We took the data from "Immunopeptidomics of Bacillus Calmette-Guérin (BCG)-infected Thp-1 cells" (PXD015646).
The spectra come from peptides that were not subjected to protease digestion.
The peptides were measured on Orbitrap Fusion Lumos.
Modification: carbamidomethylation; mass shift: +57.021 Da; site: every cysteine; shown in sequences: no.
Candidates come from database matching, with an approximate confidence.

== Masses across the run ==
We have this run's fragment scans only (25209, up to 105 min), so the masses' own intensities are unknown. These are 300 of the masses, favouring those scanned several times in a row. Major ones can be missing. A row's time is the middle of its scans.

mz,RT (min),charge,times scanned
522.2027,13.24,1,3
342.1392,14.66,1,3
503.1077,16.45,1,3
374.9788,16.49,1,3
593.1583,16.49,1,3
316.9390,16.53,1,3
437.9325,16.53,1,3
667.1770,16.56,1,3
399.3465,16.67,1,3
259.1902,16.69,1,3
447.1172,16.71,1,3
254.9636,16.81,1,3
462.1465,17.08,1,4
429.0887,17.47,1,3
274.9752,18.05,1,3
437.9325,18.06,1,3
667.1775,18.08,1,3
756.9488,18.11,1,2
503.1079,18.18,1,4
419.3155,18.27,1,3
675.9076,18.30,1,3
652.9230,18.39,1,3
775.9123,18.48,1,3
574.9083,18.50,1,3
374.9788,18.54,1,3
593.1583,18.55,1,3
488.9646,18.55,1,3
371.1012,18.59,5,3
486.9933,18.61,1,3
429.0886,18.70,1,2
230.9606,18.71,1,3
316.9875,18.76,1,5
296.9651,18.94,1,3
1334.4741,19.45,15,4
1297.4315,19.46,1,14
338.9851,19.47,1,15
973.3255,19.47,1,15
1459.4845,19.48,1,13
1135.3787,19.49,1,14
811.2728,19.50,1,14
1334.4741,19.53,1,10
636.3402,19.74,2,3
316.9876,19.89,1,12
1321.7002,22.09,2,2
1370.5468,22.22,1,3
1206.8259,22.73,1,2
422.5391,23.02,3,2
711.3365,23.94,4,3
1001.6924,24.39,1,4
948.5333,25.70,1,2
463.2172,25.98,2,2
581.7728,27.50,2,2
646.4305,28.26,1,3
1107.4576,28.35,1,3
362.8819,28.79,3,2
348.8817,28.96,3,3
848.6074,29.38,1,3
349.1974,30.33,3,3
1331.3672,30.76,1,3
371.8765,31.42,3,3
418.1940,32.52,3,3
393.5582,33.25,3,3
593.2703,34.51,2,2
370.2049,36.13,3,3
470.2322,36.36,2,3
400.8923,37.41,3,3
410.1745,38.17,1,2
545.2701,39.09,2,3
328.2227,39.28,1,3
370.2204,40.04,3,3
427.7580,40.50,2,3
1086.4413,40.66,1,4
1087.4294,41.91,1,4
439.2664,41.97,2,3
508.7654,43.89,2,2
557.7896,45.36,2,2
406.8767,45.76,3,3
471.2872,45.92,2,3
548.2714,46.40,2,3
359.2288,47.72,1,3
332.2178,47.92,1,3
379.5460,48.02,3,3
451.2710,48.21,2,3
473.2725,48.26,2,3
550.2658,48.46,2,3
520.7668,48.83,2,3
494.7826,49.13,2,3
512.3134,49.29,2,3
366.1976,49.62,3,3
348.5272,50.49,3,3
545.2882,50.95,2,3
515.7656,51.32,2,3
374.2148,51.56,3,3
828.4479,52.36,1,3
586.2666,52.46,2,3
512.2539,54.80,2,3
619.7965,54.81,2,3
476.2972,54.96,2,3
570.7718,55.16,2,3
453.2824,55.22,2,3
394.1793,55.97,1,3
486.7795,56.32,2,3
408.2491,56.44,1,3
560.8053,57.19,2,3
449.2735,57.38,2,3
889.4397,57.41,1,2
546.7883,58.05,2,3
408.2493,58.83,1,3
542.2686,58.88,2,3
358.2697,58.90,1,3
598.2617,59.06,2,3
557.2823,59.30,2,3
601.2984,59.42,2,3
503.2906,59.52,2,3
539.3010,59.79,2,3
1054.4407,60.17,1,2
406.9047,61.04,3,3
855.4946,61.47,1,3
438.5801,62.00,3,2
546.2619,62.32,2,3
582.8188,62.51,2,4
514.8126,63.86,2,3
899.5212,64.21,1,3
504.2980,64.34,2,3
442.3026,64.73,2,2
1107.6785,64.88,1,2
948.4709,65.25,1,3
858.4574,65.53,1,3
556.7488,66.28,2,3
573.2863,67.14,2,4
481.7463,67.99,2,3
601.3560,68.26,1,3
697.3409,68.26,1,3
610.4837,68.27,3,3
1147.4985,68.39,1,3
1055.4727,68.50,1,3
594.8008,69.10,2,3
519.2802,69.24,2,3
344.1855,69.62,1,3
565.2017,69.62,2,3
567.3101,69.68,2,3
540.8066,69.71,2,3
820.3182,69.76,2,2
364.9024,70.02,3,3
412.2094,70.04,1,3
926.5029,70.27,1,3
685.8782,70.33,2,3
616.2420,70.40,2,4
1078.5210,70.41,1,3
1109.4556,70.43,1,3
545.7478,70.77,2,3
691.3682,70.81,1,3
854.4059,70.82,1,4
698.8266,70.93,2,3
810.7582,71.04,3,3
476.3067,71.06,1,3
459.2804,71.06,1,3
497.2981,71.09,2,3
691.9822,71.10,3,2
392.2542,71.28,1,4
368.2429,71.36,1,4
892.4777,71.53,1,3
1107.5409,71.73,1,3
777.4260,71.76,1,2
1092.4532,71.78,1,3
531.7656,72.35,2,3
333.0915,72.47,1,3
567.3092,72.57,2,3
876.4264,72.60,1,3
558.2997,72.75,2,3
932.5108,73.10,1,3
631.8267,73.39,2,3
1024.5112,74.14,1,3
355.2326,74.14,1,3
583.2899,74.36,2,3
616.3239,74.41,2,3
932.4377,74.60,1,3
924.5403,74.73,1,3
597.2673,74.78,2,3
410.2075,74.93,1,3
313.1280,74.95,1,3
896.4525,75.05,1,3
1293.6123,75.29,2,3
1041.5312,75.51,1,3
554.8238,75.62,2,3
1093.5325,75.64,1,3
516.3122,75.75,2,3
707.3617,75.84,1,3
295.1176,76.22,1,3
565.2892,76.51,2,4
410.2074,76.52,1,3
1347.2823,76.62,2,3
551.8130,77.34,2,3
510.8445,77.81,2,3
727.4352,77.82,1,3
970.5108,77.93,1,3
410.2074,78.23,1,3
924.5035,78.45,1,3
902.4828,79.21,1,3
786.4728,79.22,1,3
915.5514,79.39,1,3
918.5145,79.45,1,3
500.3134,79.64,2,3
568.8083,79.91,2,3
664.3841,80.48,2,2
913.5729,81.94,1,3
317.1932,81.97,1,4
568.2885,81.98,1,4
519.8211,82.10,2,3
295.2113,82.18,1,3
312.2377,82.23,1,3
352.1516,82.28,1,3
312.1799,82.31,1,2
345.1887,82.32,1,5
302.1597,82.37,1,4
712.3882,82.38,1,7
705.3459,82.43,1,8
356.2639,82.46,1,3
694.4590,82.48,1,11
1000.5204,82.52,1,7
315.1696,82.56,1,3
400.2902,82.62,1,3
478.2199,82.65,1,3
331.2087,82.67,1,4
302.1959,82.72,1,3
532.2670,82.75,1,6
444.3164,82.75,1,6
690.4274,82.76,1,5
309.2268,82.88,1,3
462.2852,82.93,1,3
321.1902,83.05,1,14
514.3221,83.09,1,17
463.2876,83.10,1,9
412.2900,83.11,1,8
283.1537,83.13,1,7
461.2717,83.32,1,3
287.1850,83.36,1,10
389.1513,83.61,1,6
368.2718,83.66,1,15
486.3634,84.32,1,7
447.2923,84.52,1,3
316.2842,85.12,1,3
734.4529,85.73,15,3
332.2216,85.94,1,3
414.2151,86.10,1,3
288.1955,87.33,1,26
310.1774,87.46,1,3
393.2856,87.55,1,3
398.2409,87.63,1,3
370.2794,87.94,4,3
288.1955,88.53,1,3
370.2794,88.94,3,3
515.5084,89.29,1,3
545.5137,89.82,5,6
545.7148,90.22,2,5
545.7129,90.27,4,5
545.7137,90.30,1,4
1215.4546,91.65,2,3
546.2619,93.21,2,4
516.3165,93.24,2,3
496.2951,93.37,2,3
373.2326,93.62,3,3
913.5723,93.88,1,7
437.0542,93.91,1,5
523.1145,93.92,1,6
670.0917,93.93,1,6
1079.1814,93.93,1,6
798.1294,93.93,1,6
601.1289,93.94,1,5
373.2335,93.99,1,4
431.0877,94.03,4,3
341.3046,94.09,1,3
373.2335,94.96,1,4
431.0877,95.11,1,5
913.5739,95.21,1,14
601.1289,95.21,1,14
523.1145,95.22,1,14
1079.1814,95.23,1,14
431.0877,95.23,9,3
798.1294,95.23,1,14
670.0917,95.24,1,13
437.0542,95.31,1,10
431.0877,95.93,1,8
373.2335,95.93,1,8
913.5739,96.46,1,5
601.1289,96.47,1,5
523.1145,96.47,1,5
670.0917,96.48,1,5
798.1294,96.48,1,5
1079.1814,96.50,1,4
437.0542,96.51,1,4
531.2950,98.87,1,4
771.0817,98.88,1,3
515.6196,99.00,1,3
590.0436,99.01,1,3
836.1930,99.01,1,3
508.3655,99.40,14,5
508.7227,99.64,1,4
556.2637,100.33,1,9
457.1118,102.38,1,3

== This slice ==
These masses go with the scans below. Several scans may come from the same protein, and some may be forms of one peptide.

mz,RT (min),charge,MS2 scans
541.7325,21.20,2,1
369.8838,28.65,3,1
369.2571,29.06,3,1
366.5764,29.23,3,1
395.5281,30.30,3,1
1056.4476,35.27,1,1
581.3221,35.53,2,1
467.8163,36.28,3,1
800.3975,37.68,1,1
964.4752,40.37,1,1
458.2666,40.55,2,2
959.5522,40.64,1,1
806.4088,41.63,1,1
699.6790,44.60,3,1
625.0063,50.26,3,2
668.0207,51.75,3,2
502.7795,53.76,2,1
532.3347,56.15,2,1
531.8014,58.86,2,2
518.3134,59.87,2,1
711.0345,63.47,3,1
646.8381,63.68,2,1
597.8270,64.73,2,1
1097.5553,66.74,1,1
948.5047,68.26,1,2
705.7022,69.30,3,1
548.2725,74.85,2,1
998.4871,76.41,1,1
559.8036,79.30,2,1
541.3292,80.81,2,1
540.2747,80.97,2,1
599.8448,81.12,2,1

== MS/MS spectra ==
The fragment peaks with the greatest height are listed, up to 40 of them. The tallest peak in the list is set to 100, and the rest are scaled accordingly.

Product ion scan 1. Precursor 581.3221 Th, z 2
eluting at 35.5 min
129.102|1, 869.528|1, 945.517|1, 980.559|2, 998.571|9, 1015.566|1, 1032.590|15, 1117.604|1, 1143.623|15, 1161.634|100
Marked peaks:
1161.634 precursor
1032.590 y8
980.559 b8
1015.566 y8-NH3
Peptide matches: {"EPIRNRITY": "90%"}

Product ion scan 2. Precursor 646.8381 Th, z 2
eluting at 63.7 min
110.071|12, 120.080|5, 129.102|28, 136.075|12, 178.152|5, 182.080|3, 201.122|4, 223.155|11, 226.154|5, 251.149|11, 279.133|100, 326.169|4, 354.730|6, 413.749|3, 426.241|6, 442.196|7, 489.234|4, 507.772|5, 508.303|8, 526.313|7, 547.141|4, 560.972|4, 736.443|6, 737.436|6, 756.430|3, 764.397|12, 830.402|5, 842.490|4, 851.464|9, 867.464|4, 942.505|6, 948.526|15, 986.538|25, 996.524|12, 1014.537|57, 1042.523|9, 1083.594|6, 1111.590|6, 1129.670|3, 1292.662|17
Marked peaks:
279.133 y2
1014.537 b8
986.538 a8
1292.662 precursor
110.071 H immonium
136.075 Y immonium
996.524 b8-H2O
251.149 b2
223.155 a2
1042.523 y8
508.303 b4-H2O
442.196 y3
526.313 b4
1083.594 a9
736.443 b6
1111.590 b9
426.241 b7 2+
120.080 F immonium
507.772 b8 2+
489.234 PIDY internal
326.169 PID internal
182.080 y1
Peptide matches: {"HIKFPIDYPY": "99%"}

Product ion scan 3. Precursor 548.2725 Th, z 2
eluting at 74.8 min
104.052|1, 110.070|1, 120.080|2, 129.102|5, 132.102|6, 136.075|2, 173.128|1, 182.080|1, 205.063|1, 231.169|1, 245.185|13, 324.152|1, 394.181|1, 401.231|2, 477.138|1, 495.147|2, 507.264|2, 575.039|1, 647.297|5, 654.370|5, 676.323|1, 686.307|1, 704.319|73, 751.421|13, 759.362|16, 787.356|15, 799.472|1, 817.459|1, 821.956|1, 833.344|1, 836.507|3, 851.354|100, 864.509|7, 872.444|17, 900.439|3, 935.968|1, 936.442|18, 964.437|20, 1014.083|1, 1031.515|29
Marked peaks:
851.354 b7
704.319 b6
964.437 b8
936.442 a8
787.356 b7-CH4SO
245.185 y2
132.102 y1
647.297 b5
900.439 b8-CH4SO
401.231 b3
833.344 b7-H2O
676.323 a6
686.307 b6-H2O
104.052 M immonium
205.063 GM(+15.99) internal
324.152 b5 2+
Peptide matches: {"RLMDMGM(+15.99)LL": "99%"}

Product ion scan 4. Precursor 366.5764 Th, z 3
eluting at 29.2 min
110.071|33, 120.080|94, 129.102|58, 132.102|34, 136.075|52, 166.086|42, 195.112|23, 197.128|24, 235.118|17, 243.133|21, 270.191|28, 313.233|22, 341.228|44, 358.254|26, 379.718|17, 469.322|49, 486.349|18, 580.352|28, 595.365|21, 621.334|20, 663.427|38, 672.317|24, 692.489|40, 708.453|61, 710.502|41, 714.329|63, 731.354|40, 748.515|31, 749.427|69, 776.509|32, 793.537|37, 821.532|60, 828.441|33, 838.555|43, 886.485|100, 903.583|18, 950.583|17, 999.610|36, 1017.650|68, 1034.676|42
Marked peaks:
821.532 b7-NH3
469.322 b4
341.228 b3
838.555 b7
710.502 b6
692.489 b6-H2O
132.102 y1
270.191 b2
313.233 a3
243.133 y2-NH3
Peptide matches: {"RLAKKLQQL": "99%"}

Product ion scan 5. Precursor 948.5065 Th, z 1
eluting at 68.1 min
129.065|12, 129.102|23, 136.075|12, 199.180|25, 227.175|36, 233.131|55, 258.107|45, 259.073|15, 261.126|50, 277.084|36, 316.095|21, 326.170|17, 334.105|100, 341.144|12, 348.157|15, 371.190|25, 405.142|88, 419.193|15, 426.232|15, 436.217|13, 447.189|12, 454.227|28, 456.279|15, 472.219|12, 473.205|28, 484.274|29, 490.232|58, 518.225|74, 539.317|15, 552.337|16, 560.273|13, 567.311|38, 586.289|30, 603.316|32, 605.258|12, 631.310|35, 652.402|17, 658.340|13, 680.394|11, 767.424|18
Marked peaks:
567.311 b6-CH4SO
227.175 b2
631.310 b6
603.316 a6
484.274 b5
199.180 a2
456.279 a5
658.340 y7-CH4SO
680.394 b7-CH4SO
Peptide matches: {"ILAGEM(+15.99)LSV": "90%"}

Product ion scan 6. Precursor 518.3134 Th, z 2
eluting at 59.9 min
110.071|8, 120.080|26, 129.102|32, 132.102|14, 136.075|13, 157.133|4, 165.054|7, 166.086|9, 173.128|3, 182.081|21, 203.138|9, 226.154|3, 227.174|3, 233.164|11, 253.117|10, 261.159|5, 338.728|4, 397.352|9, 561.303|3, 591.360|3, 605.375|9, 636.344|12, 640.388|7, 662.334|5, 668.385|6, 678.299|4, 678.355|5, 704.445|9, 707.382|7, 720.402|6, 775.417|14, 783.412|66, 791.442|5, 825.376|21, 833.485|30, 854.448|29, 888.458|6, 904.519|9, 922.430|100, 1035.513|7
Marked peaks:
833.485 b7
132.102 y1
605.375 b5
704.445 b6
904.519 b8
203.138 y2
110.071 H immonium
791.442 y7-H2O
678.355 y6-H2O
227.174 b2
Peptide matches: {"ILLHQVEAL": "99%"}

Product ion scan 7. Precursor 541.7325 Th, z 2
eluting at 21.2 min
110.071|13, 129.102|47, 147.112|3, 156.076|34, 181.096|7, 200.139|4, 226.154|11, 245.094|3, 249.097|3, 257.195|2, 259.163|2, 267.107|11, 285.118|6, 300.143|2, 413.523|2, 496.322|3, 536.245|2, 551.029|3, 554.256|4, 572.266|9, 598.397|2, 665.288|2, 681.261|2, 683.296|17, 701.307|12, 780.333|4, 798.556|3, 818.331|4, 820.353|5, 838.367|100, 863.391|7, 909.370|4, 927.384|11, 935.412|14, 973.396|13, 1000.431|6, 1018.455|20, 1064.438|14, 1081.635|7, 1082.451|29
Marked peaks:
838.367 y7
156.076 y1
1082.451 precursor
683.296 y6-H2O
935.412 y8
110.071 H immonium
701.307 y6
927.384 b8
267.107 y2-H2O
572.266 y5
181.096 b2-CH4SO
863.391 b8-CH4SO
285.118 y2
820.353 y7-H2O
909.370 b8-H2O
554.256 y5-H2O
780.333 b7-H2O
245.094 b2
681.261 b6-H2O
Peptide matches: {"M(+15.99)PHESTVEH": "99%"}

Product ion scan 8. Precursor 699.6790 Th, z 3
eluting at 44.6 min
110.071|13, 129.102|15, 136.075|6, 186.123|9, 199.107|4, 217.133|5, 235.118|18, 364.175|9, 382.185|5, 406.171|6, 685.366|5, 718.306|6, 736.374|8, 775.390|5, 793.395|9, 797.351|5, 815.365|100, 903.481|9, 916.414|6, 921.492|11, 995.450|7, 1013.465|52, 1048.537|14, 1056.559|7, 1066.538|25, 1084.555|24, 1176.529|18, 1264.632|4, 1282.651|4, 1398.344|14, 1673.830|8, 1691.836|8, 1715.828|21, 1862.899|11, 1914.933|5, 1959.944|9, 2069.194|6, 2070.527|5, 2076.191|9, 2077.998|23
Marked peaks:
815.365 y7
1013.465 y9
1066.538 b10-H2O
1084.555 b10
1715.828 y16
1176.529 y10
235.118 b2
110.071 H immonium
921.492 b9
1862.899 y17
793.395 b8
903.481 b9-H2O
1959.944 y18
364.175 b3-H2O
186.123 GK internal
1673.830 b16-H2O
1691.836 b16
736.374 b7
995.450 y9-H2O
1056.559 a10
136.075 Y immonium
718.306 y6
916.414 y8
406.171 y3
775.390 b8-H2O
797.351 y7-H2O
382.185 b3
1282.651 b12
1264.632 b12-H2O
199.107 PT internal
Peptide matches: {"HPFPASVGKYPTPPSQHSY": "99%"}

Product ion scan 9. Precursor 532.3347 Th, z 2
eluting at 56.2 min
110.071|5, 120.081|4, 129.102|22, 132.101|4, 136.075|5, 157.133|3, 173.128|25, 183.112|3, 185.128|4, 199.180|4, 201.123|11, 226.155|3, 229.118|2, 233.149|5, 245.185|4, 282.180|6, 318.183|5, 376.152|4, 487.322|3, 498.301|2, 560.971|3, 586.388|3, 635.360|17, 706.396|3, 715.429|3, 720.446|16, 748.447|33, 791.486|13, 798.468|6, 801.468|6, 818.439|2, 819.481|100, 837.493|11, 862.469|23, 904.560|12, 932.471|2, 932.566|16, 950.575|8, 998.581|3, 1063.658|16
Marked peaks:
819.481 b7
748.447 b6
635.360 b5
720.446 a6
932.566 b8
1063.658 precursor
791.486 a7
201.123 LD-CO internal
837.493 y7
950.575 y8
801.468 b7-H2O
318.183 b5 2+
110.071 H immonium
245.185 y2
132.101 y1
185.128 LA internal
199.180 a2
157.133 LA-CO internal
229.118 LD internal
498.301 b4
Peptide matches: {"ILDRHLAIL": "98%"}

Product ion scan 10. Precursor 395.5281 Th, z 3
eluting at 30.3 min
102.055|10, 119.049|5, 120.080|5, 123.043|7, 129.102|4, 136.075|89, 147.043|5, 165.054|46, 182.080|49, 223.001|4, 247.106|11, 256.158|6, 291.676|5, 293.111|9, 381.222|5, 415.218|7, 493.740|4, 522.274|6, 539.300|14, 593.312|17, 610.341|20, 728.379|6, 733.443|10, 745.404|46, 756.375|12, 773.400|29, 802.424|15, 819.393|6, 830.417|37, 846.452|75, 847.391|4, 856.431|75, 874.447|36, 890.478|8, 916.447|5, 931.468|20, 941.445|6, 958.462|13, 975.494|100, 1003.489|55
Marked peaks:
975.494 a8
136.075 Y immonium
846.452 a7
856.431 b7-H2O
1003.489 b8
182.080 y1
745.404 a6
874.447 b7
773.400 b6
610.341 b5
593.312 b5-NH3
539.300 b4
756.375 b6-NH3
102.055 E immonium
293.111 y2-H2O
522.274 b4-NH3
Peptide matches: {"RPREAYTEY": "99%"}

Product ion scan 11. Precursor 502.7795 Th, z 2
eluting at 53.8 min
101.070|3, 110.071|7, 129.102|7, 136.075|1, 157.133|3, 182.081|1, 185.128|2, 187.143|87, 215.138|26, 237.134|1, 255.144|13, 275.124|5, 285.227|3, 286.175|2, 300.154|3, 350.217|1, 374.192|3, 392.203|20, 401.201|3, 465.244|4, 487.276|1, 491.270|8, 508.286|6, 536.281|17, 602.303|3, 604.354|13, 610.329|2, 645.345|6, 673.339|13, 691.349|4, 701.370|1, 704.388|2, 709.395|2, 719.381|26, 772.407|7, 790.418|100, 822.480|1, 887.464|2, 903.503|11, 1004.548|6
Marked peaks:
790.418 y7
187.143 a2
719.381 y6
215.138 b2
392.203 y3
255.144 y2
604.354 y5
903.503 y8
491.270 y4
772.407 y7-H2O
110.071 H immonium
1004.548 precursor
275.124 HH internal
465.244 DLVH internal
300.154 LAD internal
401.201 b4
374.192 y3-H2O
157.133 LA-CO internal
286.175 b3
887.464 b8
185.128 LA internal
487.276 LVHH internal
350.217 LVH internal
701.370 y6-H2O
237.134 y2-H2O
Peptide matches: {"TLADLVHHV": "99%"}

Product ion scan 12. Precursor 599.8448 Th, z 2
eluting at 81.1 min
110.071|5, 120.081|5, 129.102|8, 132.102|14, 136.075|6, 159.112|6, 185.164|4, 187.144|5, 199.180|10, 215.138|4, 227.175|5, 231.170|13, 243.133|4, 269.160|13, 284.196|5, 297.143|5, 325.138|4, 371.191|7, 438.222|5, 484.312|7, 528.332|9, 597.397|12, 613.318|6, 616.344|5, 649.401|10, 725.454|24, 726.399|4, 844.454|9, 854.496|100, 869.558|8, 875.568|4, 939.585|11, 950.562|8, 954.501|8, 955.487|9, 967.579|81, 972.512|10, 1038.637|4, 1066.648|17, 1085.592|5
Marked peaks:
132.102 y1
269.160 y2
972.512 y8
199.180 a2
844.454 y7
955.487 y8-NH3
954.501 y8-H2O
1085.592 y9
616.344 y5
120.081 F immonium
110.071 H immonium
227.175 b2
Peptide matches: {"ILQDLTFVHL": "95%"}

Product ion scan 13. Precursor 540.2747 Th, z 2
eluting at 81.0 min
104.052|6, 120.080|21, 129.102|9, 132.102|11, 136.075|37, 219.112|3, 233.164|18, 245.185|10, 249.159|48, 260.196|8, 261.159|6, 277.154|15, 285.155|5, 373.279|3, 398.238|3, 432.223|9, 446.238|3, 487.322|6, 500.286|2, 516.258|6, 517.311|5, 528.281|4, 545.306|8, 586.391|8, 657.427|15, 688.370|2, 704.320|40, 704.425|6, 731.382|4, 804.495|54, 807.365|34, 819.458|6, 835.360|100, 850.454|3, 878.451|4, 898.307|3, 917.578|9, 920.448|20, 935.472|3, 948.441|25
Relative to scan 3, this peptide measures about 16.00 Da lighter. Recurring here: scan 3's b6, y1 and y2. Moved by the same mass: that scan's b7 to 835.360, b8 to 948.441.
Marked peaks:
835.360 b7
704.320 b6
807.365 a7
948.441 b8
920.448 a8
132.102 y1
245.185 y2
516.258 b4
104.052 M immonium
Peptide matches: {"RLMDMGMLL": "95%"}

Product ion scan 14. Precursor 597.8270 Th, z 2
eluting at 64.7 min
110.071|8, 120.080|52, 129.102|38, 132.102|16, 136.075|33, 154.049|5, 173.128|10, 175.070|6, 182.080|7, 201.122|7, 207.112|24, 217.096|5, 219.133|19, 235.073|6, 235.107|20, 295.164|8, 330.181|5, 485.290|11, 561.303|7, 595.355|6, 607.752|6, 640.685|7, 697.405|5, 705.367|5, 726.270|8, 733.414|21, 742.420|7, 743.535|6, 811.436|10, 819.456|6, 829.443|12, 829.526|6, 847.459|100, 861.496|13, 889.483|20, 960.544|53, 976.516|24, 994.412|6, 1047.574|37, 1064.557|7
Marked peaks:
847.459 y8
960.544 y9
120.080 F immonium
1047.574 y10
976.516 b9
207.112 a2
733.414 y7
889.483 b8
235.107 b2
219.133 y2
132.102 y1
861.496 a8
829.443 y8-H2O
201.122 y2-H2O
175.070 SS internal
217.096 b2-H2O
330.181 b3-H2O
705.367 b6
Peptide matches: {"FSINSRLASSL": "99%"}

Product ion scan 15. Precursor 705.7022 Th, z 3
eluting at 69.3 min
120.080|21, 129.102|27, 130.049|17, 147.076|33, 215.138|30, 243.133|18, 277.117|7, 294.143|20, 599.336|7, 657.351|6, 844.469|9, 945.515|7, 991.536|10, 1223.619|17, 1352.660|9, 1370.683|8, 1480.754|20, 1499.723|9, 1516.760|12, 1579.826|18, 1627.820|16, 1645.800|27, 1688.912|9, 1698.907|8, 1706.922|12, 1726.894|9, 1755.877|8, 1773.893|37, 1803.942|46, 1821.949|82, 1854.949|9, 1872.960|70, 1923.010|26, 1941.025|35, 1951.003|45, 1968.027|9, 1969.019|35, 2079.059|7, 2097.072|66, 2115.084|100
Marked peaks:
2115.084 precursor
1821.949 b15
1872.960 y15
1803.942 b15-H2O
1951.003 b16-H2O
1773.893 y14
1969.019 b16
1941.025 a16
147.076 y1
215.138 a2
1645.800 y13
120.080 F immonium
294.143 y2
243.133 b2
130.049 y1-NH3
1706.922 b14
1516.760 y12
1499.723 y12-NH3
1854.949 y15-H2O
1688.912 b14-H2O
1968.027 y16-H2O
1352.660 y11-NH3
1755.877 y14-H2O
599.336 b5
277.117 y2-NH3
Peptide matches: {"EIVKEFMTPRKLSFDFQ": "90%"}

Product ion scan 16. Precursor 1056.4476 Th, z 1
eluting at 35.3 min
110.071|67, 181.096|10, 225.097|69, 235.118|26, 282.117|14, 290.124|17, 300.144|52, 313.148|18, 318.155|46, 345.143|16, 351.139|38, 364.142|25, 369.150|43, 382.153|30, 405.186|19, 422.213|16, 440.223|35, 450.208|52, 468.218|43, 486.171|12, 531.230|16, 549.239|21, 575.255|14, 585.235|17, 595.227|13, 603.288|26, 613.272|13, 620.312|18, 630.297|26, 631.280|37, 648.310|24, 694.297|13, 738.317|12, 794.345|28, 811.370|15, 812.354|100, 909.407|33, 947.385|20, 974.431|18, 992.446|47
Marked peaks:
812.354 y7
110.071 H immonium
992.446 precursor-CH4SO
318.155 b3-CH4SO
369.150 HSGS internal
909.407 y8
382.153 b3
794.345 y7-H2O
648.310 b7-CH4SO
549.239 b6-CH4SO
405.186 b4-CH4SO
345.143 y2
811.370 b8-CH4SO
282.117 HSG internal
694.297 b7-H2O
595.227 b6-H2O
181.096 b2-CH4SO
Peptide matches: {"M(+15.99)PHSGSVYY": "99%"}

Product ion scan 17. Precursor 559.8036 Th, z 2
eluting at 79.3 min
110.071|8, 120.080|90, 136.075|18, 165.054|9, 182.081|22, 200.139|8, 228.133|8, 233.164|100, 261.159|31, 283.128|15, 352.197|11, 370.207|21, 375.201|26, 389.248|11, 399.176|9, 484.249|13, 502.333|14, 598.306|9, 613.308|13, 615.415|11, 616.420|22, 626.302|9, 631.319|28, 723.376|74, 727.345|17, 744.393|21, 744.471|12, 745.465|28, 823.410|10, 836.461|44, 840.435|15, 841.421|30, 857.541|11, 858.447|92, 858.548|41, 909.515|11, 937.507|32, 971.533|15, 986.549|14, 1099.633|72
Marked peaks:
233.164 a2
858.447 y7
120.080 F immonium
261.159 b2
841.421 y7-NH3
631.319 y5
375.201 b3
370.207 y3
840.435 y7-H2O
971.533 y8
613.308 y5-H2O
484.249 y4
352.197 y3-H2O
399.176 FNH internal
200.139 LN-CO internal
228.133 LN internal
110.071 H immonium
Peptide matches: {"FLNLFNHTL": "99%"}

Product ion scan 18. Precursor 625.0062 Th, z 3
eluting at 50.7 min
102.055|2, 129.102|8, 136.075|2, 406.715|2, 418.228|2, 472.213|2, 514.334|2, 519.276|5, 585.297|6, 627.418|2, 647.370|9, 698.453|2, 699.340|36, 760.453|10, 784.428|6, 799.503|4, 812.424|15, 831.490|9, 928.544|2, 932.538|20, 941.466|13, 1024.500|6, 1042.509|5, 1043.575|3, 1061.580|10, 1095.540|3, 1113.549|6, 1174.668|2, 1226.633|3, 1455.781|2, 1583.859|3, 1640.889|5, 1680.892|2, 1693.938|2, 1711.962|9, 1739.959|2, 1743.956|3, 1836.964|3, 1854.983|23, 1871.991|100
Marked peaks:
699.340 b6
932.538 y9
812.424 b7
941.466 b8
760.453 y7
1061.580 y10
1711.962 a16
831.490 y8
647.370 y6
1024.500 b9-H2O
784.428 a7
1113.549 b10
585.297 b5
1640.889 b15
519.276 y5
1042.509 b9
1226.633 b11
1095.540 b10-H2O
1043.575 y10-H2O
1743.956 y16
1583.859 b14
1174.668 y11
472.213 b4
1739.959 b16
102.055 a1
406.715 b7 2+
418.228 y4
1455.781 b13
Peptide matches: {"ERDALNIETAIKTKGVD": "99%"}

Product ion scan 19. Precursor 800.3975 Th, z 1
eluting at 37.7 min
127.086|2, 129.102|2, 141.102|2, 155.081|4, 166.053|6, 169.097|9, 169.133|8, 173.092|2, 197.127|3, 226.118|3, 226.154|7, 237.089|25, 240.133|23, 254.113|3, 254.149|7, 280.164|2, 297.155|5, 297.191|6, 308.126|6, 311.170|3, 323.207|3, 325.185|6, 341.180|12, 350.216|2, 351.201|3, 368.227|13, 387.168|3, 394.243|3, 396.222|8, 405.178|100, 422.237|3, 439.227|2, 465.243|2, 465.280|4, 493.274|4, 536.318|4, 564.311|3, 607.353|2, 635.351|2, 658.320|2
Marked peaks:
405.178 y4
237.089 y2
240.133 PAA internal
368.227 a5
341.180 y4-CH4SO
169.097 b2
396.222 b5
166.053 y1
308.126 y3
325.185 PGGL internal
155.081 PG internal
493.274 b6
465.280 a6
536.318 a7
422.237 PGGLP internal
564.311 b7
226.118 b3
387.168 y4-H2O
141.102 a2
607.353 a8
173.092 y2-CH4SO
635.351 b8
127.086 PG-CO internal
Peptide matches: {"APGGLPAAM(+15.99)": "75%", "AAGPVPAAM(+15.99)": "10%"}

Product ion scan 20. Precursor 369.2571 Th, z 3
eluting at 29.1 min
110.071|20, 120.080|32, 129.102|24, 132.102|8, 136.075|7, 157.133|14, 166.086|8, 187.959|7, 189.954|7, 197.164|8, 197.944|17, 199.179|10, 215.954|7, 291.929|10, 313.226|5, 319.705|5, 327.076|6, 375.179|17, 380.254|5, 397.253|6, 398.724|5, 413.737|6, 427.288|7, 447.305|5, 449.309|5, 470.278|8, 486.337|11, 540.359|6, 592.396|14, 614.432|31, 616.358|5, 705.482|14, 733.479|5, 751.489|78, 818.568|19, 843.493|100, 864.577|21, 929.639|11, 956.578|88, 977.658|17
Marked peaks:
751.489 y6
614.432 y5
864.577 y7
110.071 H immonium
977.658 y8
486.337 y4
132.102 y1
380.254 b6-NH3 2+
Peptide matches: {"KLLHKRVVL": "99%"}

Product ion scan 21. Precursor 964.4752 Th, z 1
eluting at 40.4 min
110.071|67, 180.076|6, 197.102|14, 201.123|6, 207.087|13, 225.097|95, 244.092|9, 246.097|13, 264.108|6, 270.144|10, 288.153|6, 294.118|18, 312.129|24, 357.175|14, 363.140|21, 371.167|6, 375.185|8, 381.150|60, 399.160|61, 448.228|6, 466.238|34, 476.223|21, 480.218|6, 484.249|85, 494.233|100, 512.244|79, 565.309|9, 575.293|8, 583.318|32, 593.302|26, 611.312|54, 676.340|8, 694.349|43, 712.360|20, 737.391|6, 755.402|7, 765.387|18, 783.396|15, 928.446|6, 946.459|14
Marked peaks:
494.233 b5-H2O
225.097 b2
484.249 a5
512.244 b5
110.071 H immonium
399.160 b4
381.150 b4-H2O
611.312 b6
694.349 b7-H2O
583.318 a6
593.302 b6-H2O
312.129 b3
712.360 b7
765.387 b8-H2O
783.396 b8
197.102 a2
946.459 precursor-H2O
270.144 SSI-H2O internal
375.185 SSSI internal
755.402 a8
201.123 SI internal
288.153 SSI internal
371.167 a4
Peptide matches: {"HSSSIVTAY": "99%"}

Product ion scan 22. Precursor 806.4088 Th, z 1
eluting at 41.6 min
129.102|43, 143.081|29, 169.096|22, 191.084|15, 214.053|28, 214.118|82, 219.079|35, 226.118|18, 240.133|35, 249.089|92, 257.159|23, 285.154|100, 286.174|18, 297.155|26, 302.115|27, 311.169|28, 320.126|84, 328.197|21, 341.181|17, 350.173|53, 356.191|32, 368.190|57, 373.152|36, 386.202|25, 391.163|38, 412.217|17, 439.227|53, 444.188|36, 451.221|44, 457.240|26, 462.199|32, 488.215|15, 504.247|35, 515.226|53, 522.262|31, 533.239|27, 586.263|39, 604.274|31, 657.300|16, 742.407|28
Marked peaks:
285.154 b4
320.126 ATM(+15.99) internal
214.118 b3
439.227 b6-H2O
350.173 y3
451.221 y4
586.263 b7-H2O
391.163 AATM(+15.99) internal
504.247 y5-H2O
356.191 b5
604.274 b7
522.262 y5
143.081 b2
742.407 precursor-CH4SO
302.115 ATM(+15.99)-H2O internal
457.240 b6
257.159 a4
328.197 a5
286.174 y3-CH4SO
657.300 b8-H2O
Peptide matches: {"AAAAATM(+15.99)AL": "80%", "AAAATM(+15.99)ALA": "20%"}

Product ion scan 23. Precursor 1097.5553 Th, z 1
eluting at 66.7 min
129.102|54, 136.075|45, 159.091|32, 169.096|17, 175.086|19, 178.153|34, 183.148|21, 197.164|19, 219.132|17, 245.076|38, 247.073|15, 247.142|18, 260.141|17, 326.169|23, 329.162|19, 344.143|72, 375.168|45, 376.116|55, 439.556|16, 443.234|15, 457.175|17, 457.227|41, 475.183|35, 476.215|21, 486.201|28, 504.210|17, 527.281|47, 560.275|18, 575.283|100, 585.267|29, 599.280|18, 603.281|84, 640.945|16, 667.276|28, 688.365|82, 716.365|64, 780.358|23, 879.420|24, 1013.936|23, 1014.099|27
Marked peaks:
575.283 a5
603.281 b5
688.365 a6
344.143 DEV internal
716.365 b6
376.116 MDE internal
136.075 Y immonium
375.168 b3
457.227 DEVL internal
475.183 MDEV internal
585.267 b5-H2O
486.201 b4-H2O
879.420 b7
476.215 a4
504.210 b4
219.132 y2
260.141 b2
Peptide matches: {"KMDEVLYSI": "99%"}

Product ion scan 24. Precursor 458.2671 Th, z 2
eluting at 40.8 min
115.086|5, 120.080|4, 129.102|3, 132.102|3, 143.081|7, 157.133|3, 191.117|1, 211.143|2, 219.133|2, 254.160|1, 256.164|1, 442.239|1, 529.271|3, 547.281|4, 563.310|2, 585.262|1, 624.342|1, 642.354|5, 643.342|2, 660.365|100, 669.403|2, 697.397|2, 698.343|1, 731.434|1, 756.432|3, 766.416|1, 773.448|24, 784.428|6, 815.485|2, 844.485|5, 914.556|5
Marked peaks:
660.365 y6
773.448 y7
143.081 b2
784.428 b8
115.086 a2
844.485 y8
642.354 y6-H2O
132.102 y1
529.271 PRSTS internal
756.432 a8
643.342 y6-NH3
697.397 b7
219.133 y2
563.310 y5
211.143 LP internal
669.403 a7
256.164 b3
254.160 PR internal
766.416 b8-H2O
442.239 PRST internal
Peptide matches: {"AALPRSTSL": "99%"}

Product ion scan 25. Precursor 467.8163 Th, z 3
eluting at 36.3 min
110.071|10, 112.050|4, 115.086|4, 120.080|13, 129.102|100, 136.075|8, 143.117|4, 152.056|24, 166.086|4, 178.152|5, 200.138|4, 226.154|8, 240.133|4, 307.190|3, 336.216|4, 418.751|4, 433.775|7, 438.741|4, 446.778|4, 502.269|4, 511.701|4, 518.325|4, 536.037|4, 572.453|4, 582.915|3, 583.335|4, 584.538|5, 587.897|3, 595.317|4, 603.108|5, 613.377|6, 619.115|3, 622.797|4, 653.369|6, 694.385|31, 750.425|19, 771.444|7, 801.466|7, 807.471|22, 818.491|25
Marked peaks: -
Peptide matches: unknown

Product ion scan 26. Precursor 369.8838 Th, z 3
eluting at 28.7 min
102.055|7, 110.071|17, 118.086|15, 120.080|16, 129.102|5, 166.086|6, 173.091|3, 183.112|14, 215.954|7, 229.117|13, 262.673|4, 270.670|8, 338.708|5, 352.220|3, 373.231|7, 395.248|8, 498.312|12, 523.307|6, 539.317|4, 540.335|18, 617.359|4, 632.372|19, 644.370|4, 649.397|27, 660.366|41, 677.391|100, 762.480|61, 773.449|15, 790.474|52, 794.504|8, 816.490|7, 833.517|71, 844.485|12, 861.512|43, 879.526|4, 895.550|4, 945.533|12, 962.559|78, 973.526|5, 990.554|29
Marked peaks:
677.391 b5
962.559 a8
833.517 a7
762.480 a6
790.474 b6
861.512 b7
660.366 b5-NH3
990.554 b8
649.397 a5
540.335 b4
110.071 H immonium
118.086 y1
773.449 b6-NH3
229.117 y2-H2O
844.485 b7-NH3
270.670 b4 2+
102.055 E immonium
523.307 b4-NH3
973.526 b8-NH3
Peptide matches: {"RLNRHLAEV": "99%"}

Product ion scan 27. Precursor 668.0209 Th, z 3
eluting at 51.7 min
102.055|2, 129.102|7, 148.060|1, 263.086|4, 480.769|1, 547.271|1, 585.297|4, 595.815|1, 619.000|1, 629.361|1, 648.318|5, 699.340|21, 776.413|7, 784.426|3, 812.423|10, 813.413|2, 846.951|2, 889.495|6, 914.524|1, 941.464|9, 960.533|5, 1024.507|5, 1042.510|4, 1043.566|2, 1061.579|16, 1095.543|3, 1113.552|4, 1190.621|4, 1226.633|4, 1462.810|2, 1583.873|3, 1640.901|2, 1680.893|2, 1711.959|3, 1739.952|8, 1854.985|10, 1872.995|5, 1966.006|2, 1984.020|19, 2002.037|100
Relative to scan 18, the neutral mass is about 129.04 Da heavier. Recurring here: scan 18's b7, b8, b9, b10, b11, b14, b15 and b16. Shifted by that mass: that scan's y4 to 547.271 (y5 here), y5 to 648.318 (y6 here), y6 to 776.413 (y7 here), y7 to 889.495 (y8 here), y8 to 960.533 (y9 here).
Marked peaks:
2002.037 precursor
699.340 b6
1061.579 y10
1854.985 b17
812.423 b7
941.464 b8
1739.952 b16
776.413 y7
889.495 y8
1024.507 b9-H2O
648.318 y6
1872.995 y17
960.533 y9
1113.552 b10
1226.633 b11
263.086 y2
1190.621 y11
1042.510 b9
585.297 b5
784.426 a7
1583.873 b14
1095.543 b10-H2O
1711.959 a16
1640.901 b15
1043.566 y10-H2O
102.055 a1
480.769 y9 2+
595.815 y11 2+
547.271 y5
148.060 y1
Peptide matches: {"ERDALNIETAIKTKGVDE": "99%"}

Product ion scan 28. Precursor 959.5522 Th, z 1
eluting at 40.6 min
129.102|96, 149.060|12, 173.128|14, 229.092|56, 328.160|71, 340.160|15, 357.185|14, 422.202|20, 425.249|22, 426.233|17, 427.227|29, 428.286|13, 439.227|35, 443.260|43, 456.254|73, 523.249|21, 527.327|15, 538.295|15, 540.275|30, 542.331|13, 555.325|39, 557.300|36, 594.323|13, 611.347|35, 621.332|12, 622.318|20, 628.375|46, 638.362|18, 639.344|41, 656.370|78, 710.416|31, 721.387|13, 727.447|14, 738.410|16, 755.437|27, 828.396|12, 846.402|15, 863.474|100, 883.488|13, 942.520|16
Marked peaks:
656.370 b6
456.254 KNNV internal
328.160 NNV internal
628.375 a6
443.260 b4
639.344 b6-NH3
557.300 b5
540.275 b5-NH3
427.227 NNVV internal
755.437 b7
425.249 b4-H2O
638.362 b6-H2O
426.233 b4-NH3
738.410 b7-NH3
942.520 precursor-NH3
173.128 a2
727.447 a7
357.185 KNN internal
Peptide matches: {"SLKNNVVSV": "98%"}

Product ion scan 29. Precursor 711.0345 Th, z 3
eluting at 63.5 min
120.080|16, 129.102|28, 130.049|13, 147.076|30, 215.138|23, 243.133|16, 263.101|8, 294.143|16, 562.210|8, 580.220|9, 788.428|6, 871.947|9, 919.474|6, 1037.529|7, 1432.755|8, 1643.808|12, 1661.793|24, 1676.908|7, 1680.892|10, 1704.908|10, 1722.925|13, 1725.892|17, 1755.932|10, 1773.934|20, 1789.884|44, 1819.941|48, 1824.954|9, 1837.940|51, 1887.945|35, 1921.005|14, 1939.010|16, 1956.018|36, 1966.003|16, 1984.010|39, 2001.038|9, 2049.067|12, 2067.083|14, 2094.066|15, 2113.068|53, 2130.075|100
Against scan 15, the neutral mass is about 16.00 Da heavier. Shared peaks include that scan's b2, y1 and y2. Shifted by that mass: that scan's b14 to 1722.925, b15 to 1837.940, y13 to 1661.793, y14 to 1789.884.
Marked peaks:
1837.940 b15
1819.941 b15-H2O
1789.884 y14
1984.010 y16-H2O
147.076 y1
1661.793 y13
215.138 a2
1773.934 b15-CH4SO
1725.892 y14-CH4SO
294.143 y2
120.080 F immonium
243.133 b2
1921.005 b16-CH4SO
1722.925 b14
130.049 y1-NH3
1704.908 b14-H2O
1824.954 y15-CH4SO
263.101 FD internal
919.474 b15 2+
788.428 b13 2+
Peptide matches: {"EIVKEFM(+15.99)TPRKLSFDFQ": "90%"}

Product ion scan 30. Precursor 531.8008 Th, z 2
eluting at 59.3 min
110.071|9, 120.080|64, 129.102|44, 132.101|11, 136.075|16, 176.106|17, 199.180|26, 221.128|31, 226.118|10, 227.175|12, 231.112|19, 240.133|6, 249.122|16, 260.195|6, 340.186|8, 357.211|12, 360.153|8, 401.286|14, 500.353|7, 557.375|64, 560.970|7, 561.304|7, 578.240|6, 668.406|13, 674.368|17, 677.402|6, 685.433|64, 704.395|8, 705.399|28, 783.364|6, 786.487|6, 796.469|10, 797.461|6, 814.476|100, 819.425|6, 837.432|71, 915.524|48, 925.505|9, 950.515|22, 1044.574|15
Marked peaks:
814.476 y7
120.080 F immonium
685.433 y6
557.375 y5
915.524 y8
221.128 a2
231.112 b2-H2O
249.122 b2
401.286 y3
668.406 y6-NH3
227.175 y2-H2O
132.101 y1
796.469 y7-H2O
360.153 b3-H2O
500.353 y4
Peptide matches: {"FTEQGVRLL": "99%"}

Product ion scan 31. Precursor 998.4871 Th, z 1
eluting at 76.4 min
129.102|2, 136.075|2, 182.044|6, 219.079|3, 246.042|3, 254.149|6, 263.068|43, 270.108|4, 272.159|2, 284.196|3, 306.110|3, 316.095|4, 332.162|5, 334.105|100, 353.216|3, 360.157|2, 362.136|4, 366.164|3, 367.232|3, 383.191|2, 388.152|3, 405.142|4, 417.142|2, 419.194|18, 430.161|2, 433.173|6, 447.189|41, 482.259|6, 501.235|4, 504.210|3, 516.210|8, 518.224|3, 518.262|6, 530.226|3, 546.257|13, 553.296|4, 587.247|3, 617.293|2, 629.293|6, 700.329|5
Marked peaks:
334.105 b3
263.068 b2
447.189 b4
419.194 a4
546.257 b5
518.262 a5
482.259 b5-CH4SO
254.149 VAT-H2O internal
700.329 b7-H2O
332.162 M(+15.99)AL internal
553.296 b6-CH4SO
270.108 b3-CH4SO
219.079 M(+15.99)A internal
284.196 ALV internal
306.110 a3
272.159 VAT internal
617.293 b6
383.191 b4-CH4SO
136.075 Y immonium
Peptide matches: {"DM(+15.99)ALVATVY": "99%"}

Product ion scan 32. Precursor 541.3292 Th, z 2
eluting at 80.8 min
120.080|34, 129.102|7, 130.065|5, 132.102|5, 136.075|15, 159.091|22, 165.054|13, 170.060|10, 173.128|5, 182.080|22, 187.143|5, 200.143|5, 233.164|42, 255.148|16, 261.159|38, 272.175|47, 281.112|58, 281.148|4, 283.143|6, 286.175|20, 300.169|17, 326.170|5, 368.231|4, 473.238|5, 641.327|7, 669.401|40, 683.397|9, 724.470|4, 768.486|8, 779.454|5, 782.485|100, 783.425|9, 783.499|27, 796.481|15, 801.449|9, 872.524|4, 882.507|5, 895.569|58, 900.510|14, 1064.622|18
Marked peaks:
782.485 y7
895.569 y8
272.175 a2
669.401 y6
159.091 W immonium
286.175 y3
300.169 b2
796.481 b6
683.397 b5
768.486 a6
132.102 y1
779.454 b6-NH3
Peptide matches: {"WLINRLPGL": "99%"}

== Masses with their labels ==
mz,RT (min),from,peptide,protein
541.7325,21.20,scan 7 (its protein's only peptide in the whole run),M(+15.99)PHESTVEH,NT5C2 (rests on one peptide)
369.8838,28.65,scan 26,RLNRHLAEV,RNF20
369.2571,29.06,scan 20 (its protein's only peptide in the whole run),KLLHKRVVL,ASMTL (rests on one peptide)
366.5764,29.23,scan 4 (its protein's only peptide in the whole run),RLAKKLQQL,MB21D2 (rests on one peptide)
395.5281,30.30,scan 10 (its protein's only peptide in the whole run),RPREAYTEY,VPS9D1 (rests on one peptide)
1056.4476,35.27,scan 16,M(+15.99)PHSGSVYY,NR4A2
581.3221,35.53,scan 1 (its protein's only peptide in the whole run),EPIRNRITY,CHML (rests on one peptide)
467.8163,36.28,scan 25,not assigned,-
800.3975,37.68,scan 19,APGGLPAAM(+15.99) (uncertain),-
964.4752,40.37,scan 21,HSSSIVTAY,TRRAP
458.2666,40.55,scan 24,AALPRSTSL,TBC1D9
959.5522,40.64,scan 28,SLKNNVVSV,TGFBI
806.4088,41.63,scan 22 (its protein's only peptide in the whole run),AAAAATM(+15.99)AL (uncertain),"INCENP, if the peptide is right (rests on one peptide)"
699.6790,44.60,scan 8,HPFPASVGKYPTPPSQHSY,NOTCH2
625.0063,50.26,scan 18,ERDALNIETAIKTKGVD,ANXA2 (or a close relative)
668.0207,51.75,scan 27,ERDALNIETAIKTKGVDE,ANXA2 (or a close relative)
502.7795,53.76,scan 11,TLADLVHHV,TRRAP
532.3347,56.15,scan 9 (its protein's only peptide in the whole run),ILDRHLAIL,TXNDC9 (rests on one peptide)
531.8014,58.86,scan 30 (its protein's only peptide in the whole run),FTEQGVRLL,CYB5R4 (rests on one peptide)
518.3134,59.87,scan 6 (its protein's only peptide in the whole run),ILLHQVEAL,GMPPB (rests on one peptide)
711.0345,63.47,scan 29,EIVKEFM(+15.99)TPRKLSFDFQ,WARS1
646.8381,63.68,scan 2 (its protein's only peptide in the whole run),HIKFPIDYPY,UBE2R2 (rests on one peptide)
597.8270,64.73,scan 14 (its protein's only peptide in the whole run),FSINSRLASSL,CDC14A (rests on one peptide)
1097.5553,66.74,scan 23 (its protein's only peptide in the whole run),KMDEVLYSI,TXNL4A (rests on one peptide)
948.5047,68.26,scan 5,ILAGEM(+15.99)LSV,CCT3
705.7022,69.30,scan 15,EIVKEFMTPRKLSFDFQ,WARS1
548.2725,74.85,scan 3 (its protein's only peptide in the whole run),RLMDMGM(+15.99)LL,ARAP1 (rests on one peptide)
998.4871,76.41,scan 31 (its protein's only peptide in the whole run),DM(+15.99)ALVATVY,TSR1 (rests on one peptide)
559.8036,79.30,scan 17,FLNLFNHTL,OSTM1
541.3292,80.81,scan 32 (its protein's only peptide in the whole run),WLINRLPGL,KDM2B (rests on one peptide)
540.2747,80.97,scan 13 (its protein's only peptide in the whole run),RLMDMGMLL,ARAP1 (rests on one peptide)
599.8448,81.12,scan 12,ILQDLTFVHL,RAPGEF1

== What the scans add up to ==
- Scans 11 and 21: 2 peptides of Transformation/transcription domain-associated protein (TRRAP, Q9Y4A5, Homo sapiens). These scans cover residues 378-386 and 3009-3017 of its 3859 residues.
- Scans 18 and 27: 2 peptides of Annexin A2 (ANXA2, P07355, Homo sapiens). These scans cover residues 36-53 of its 339 residues. Each could also come from a close relative.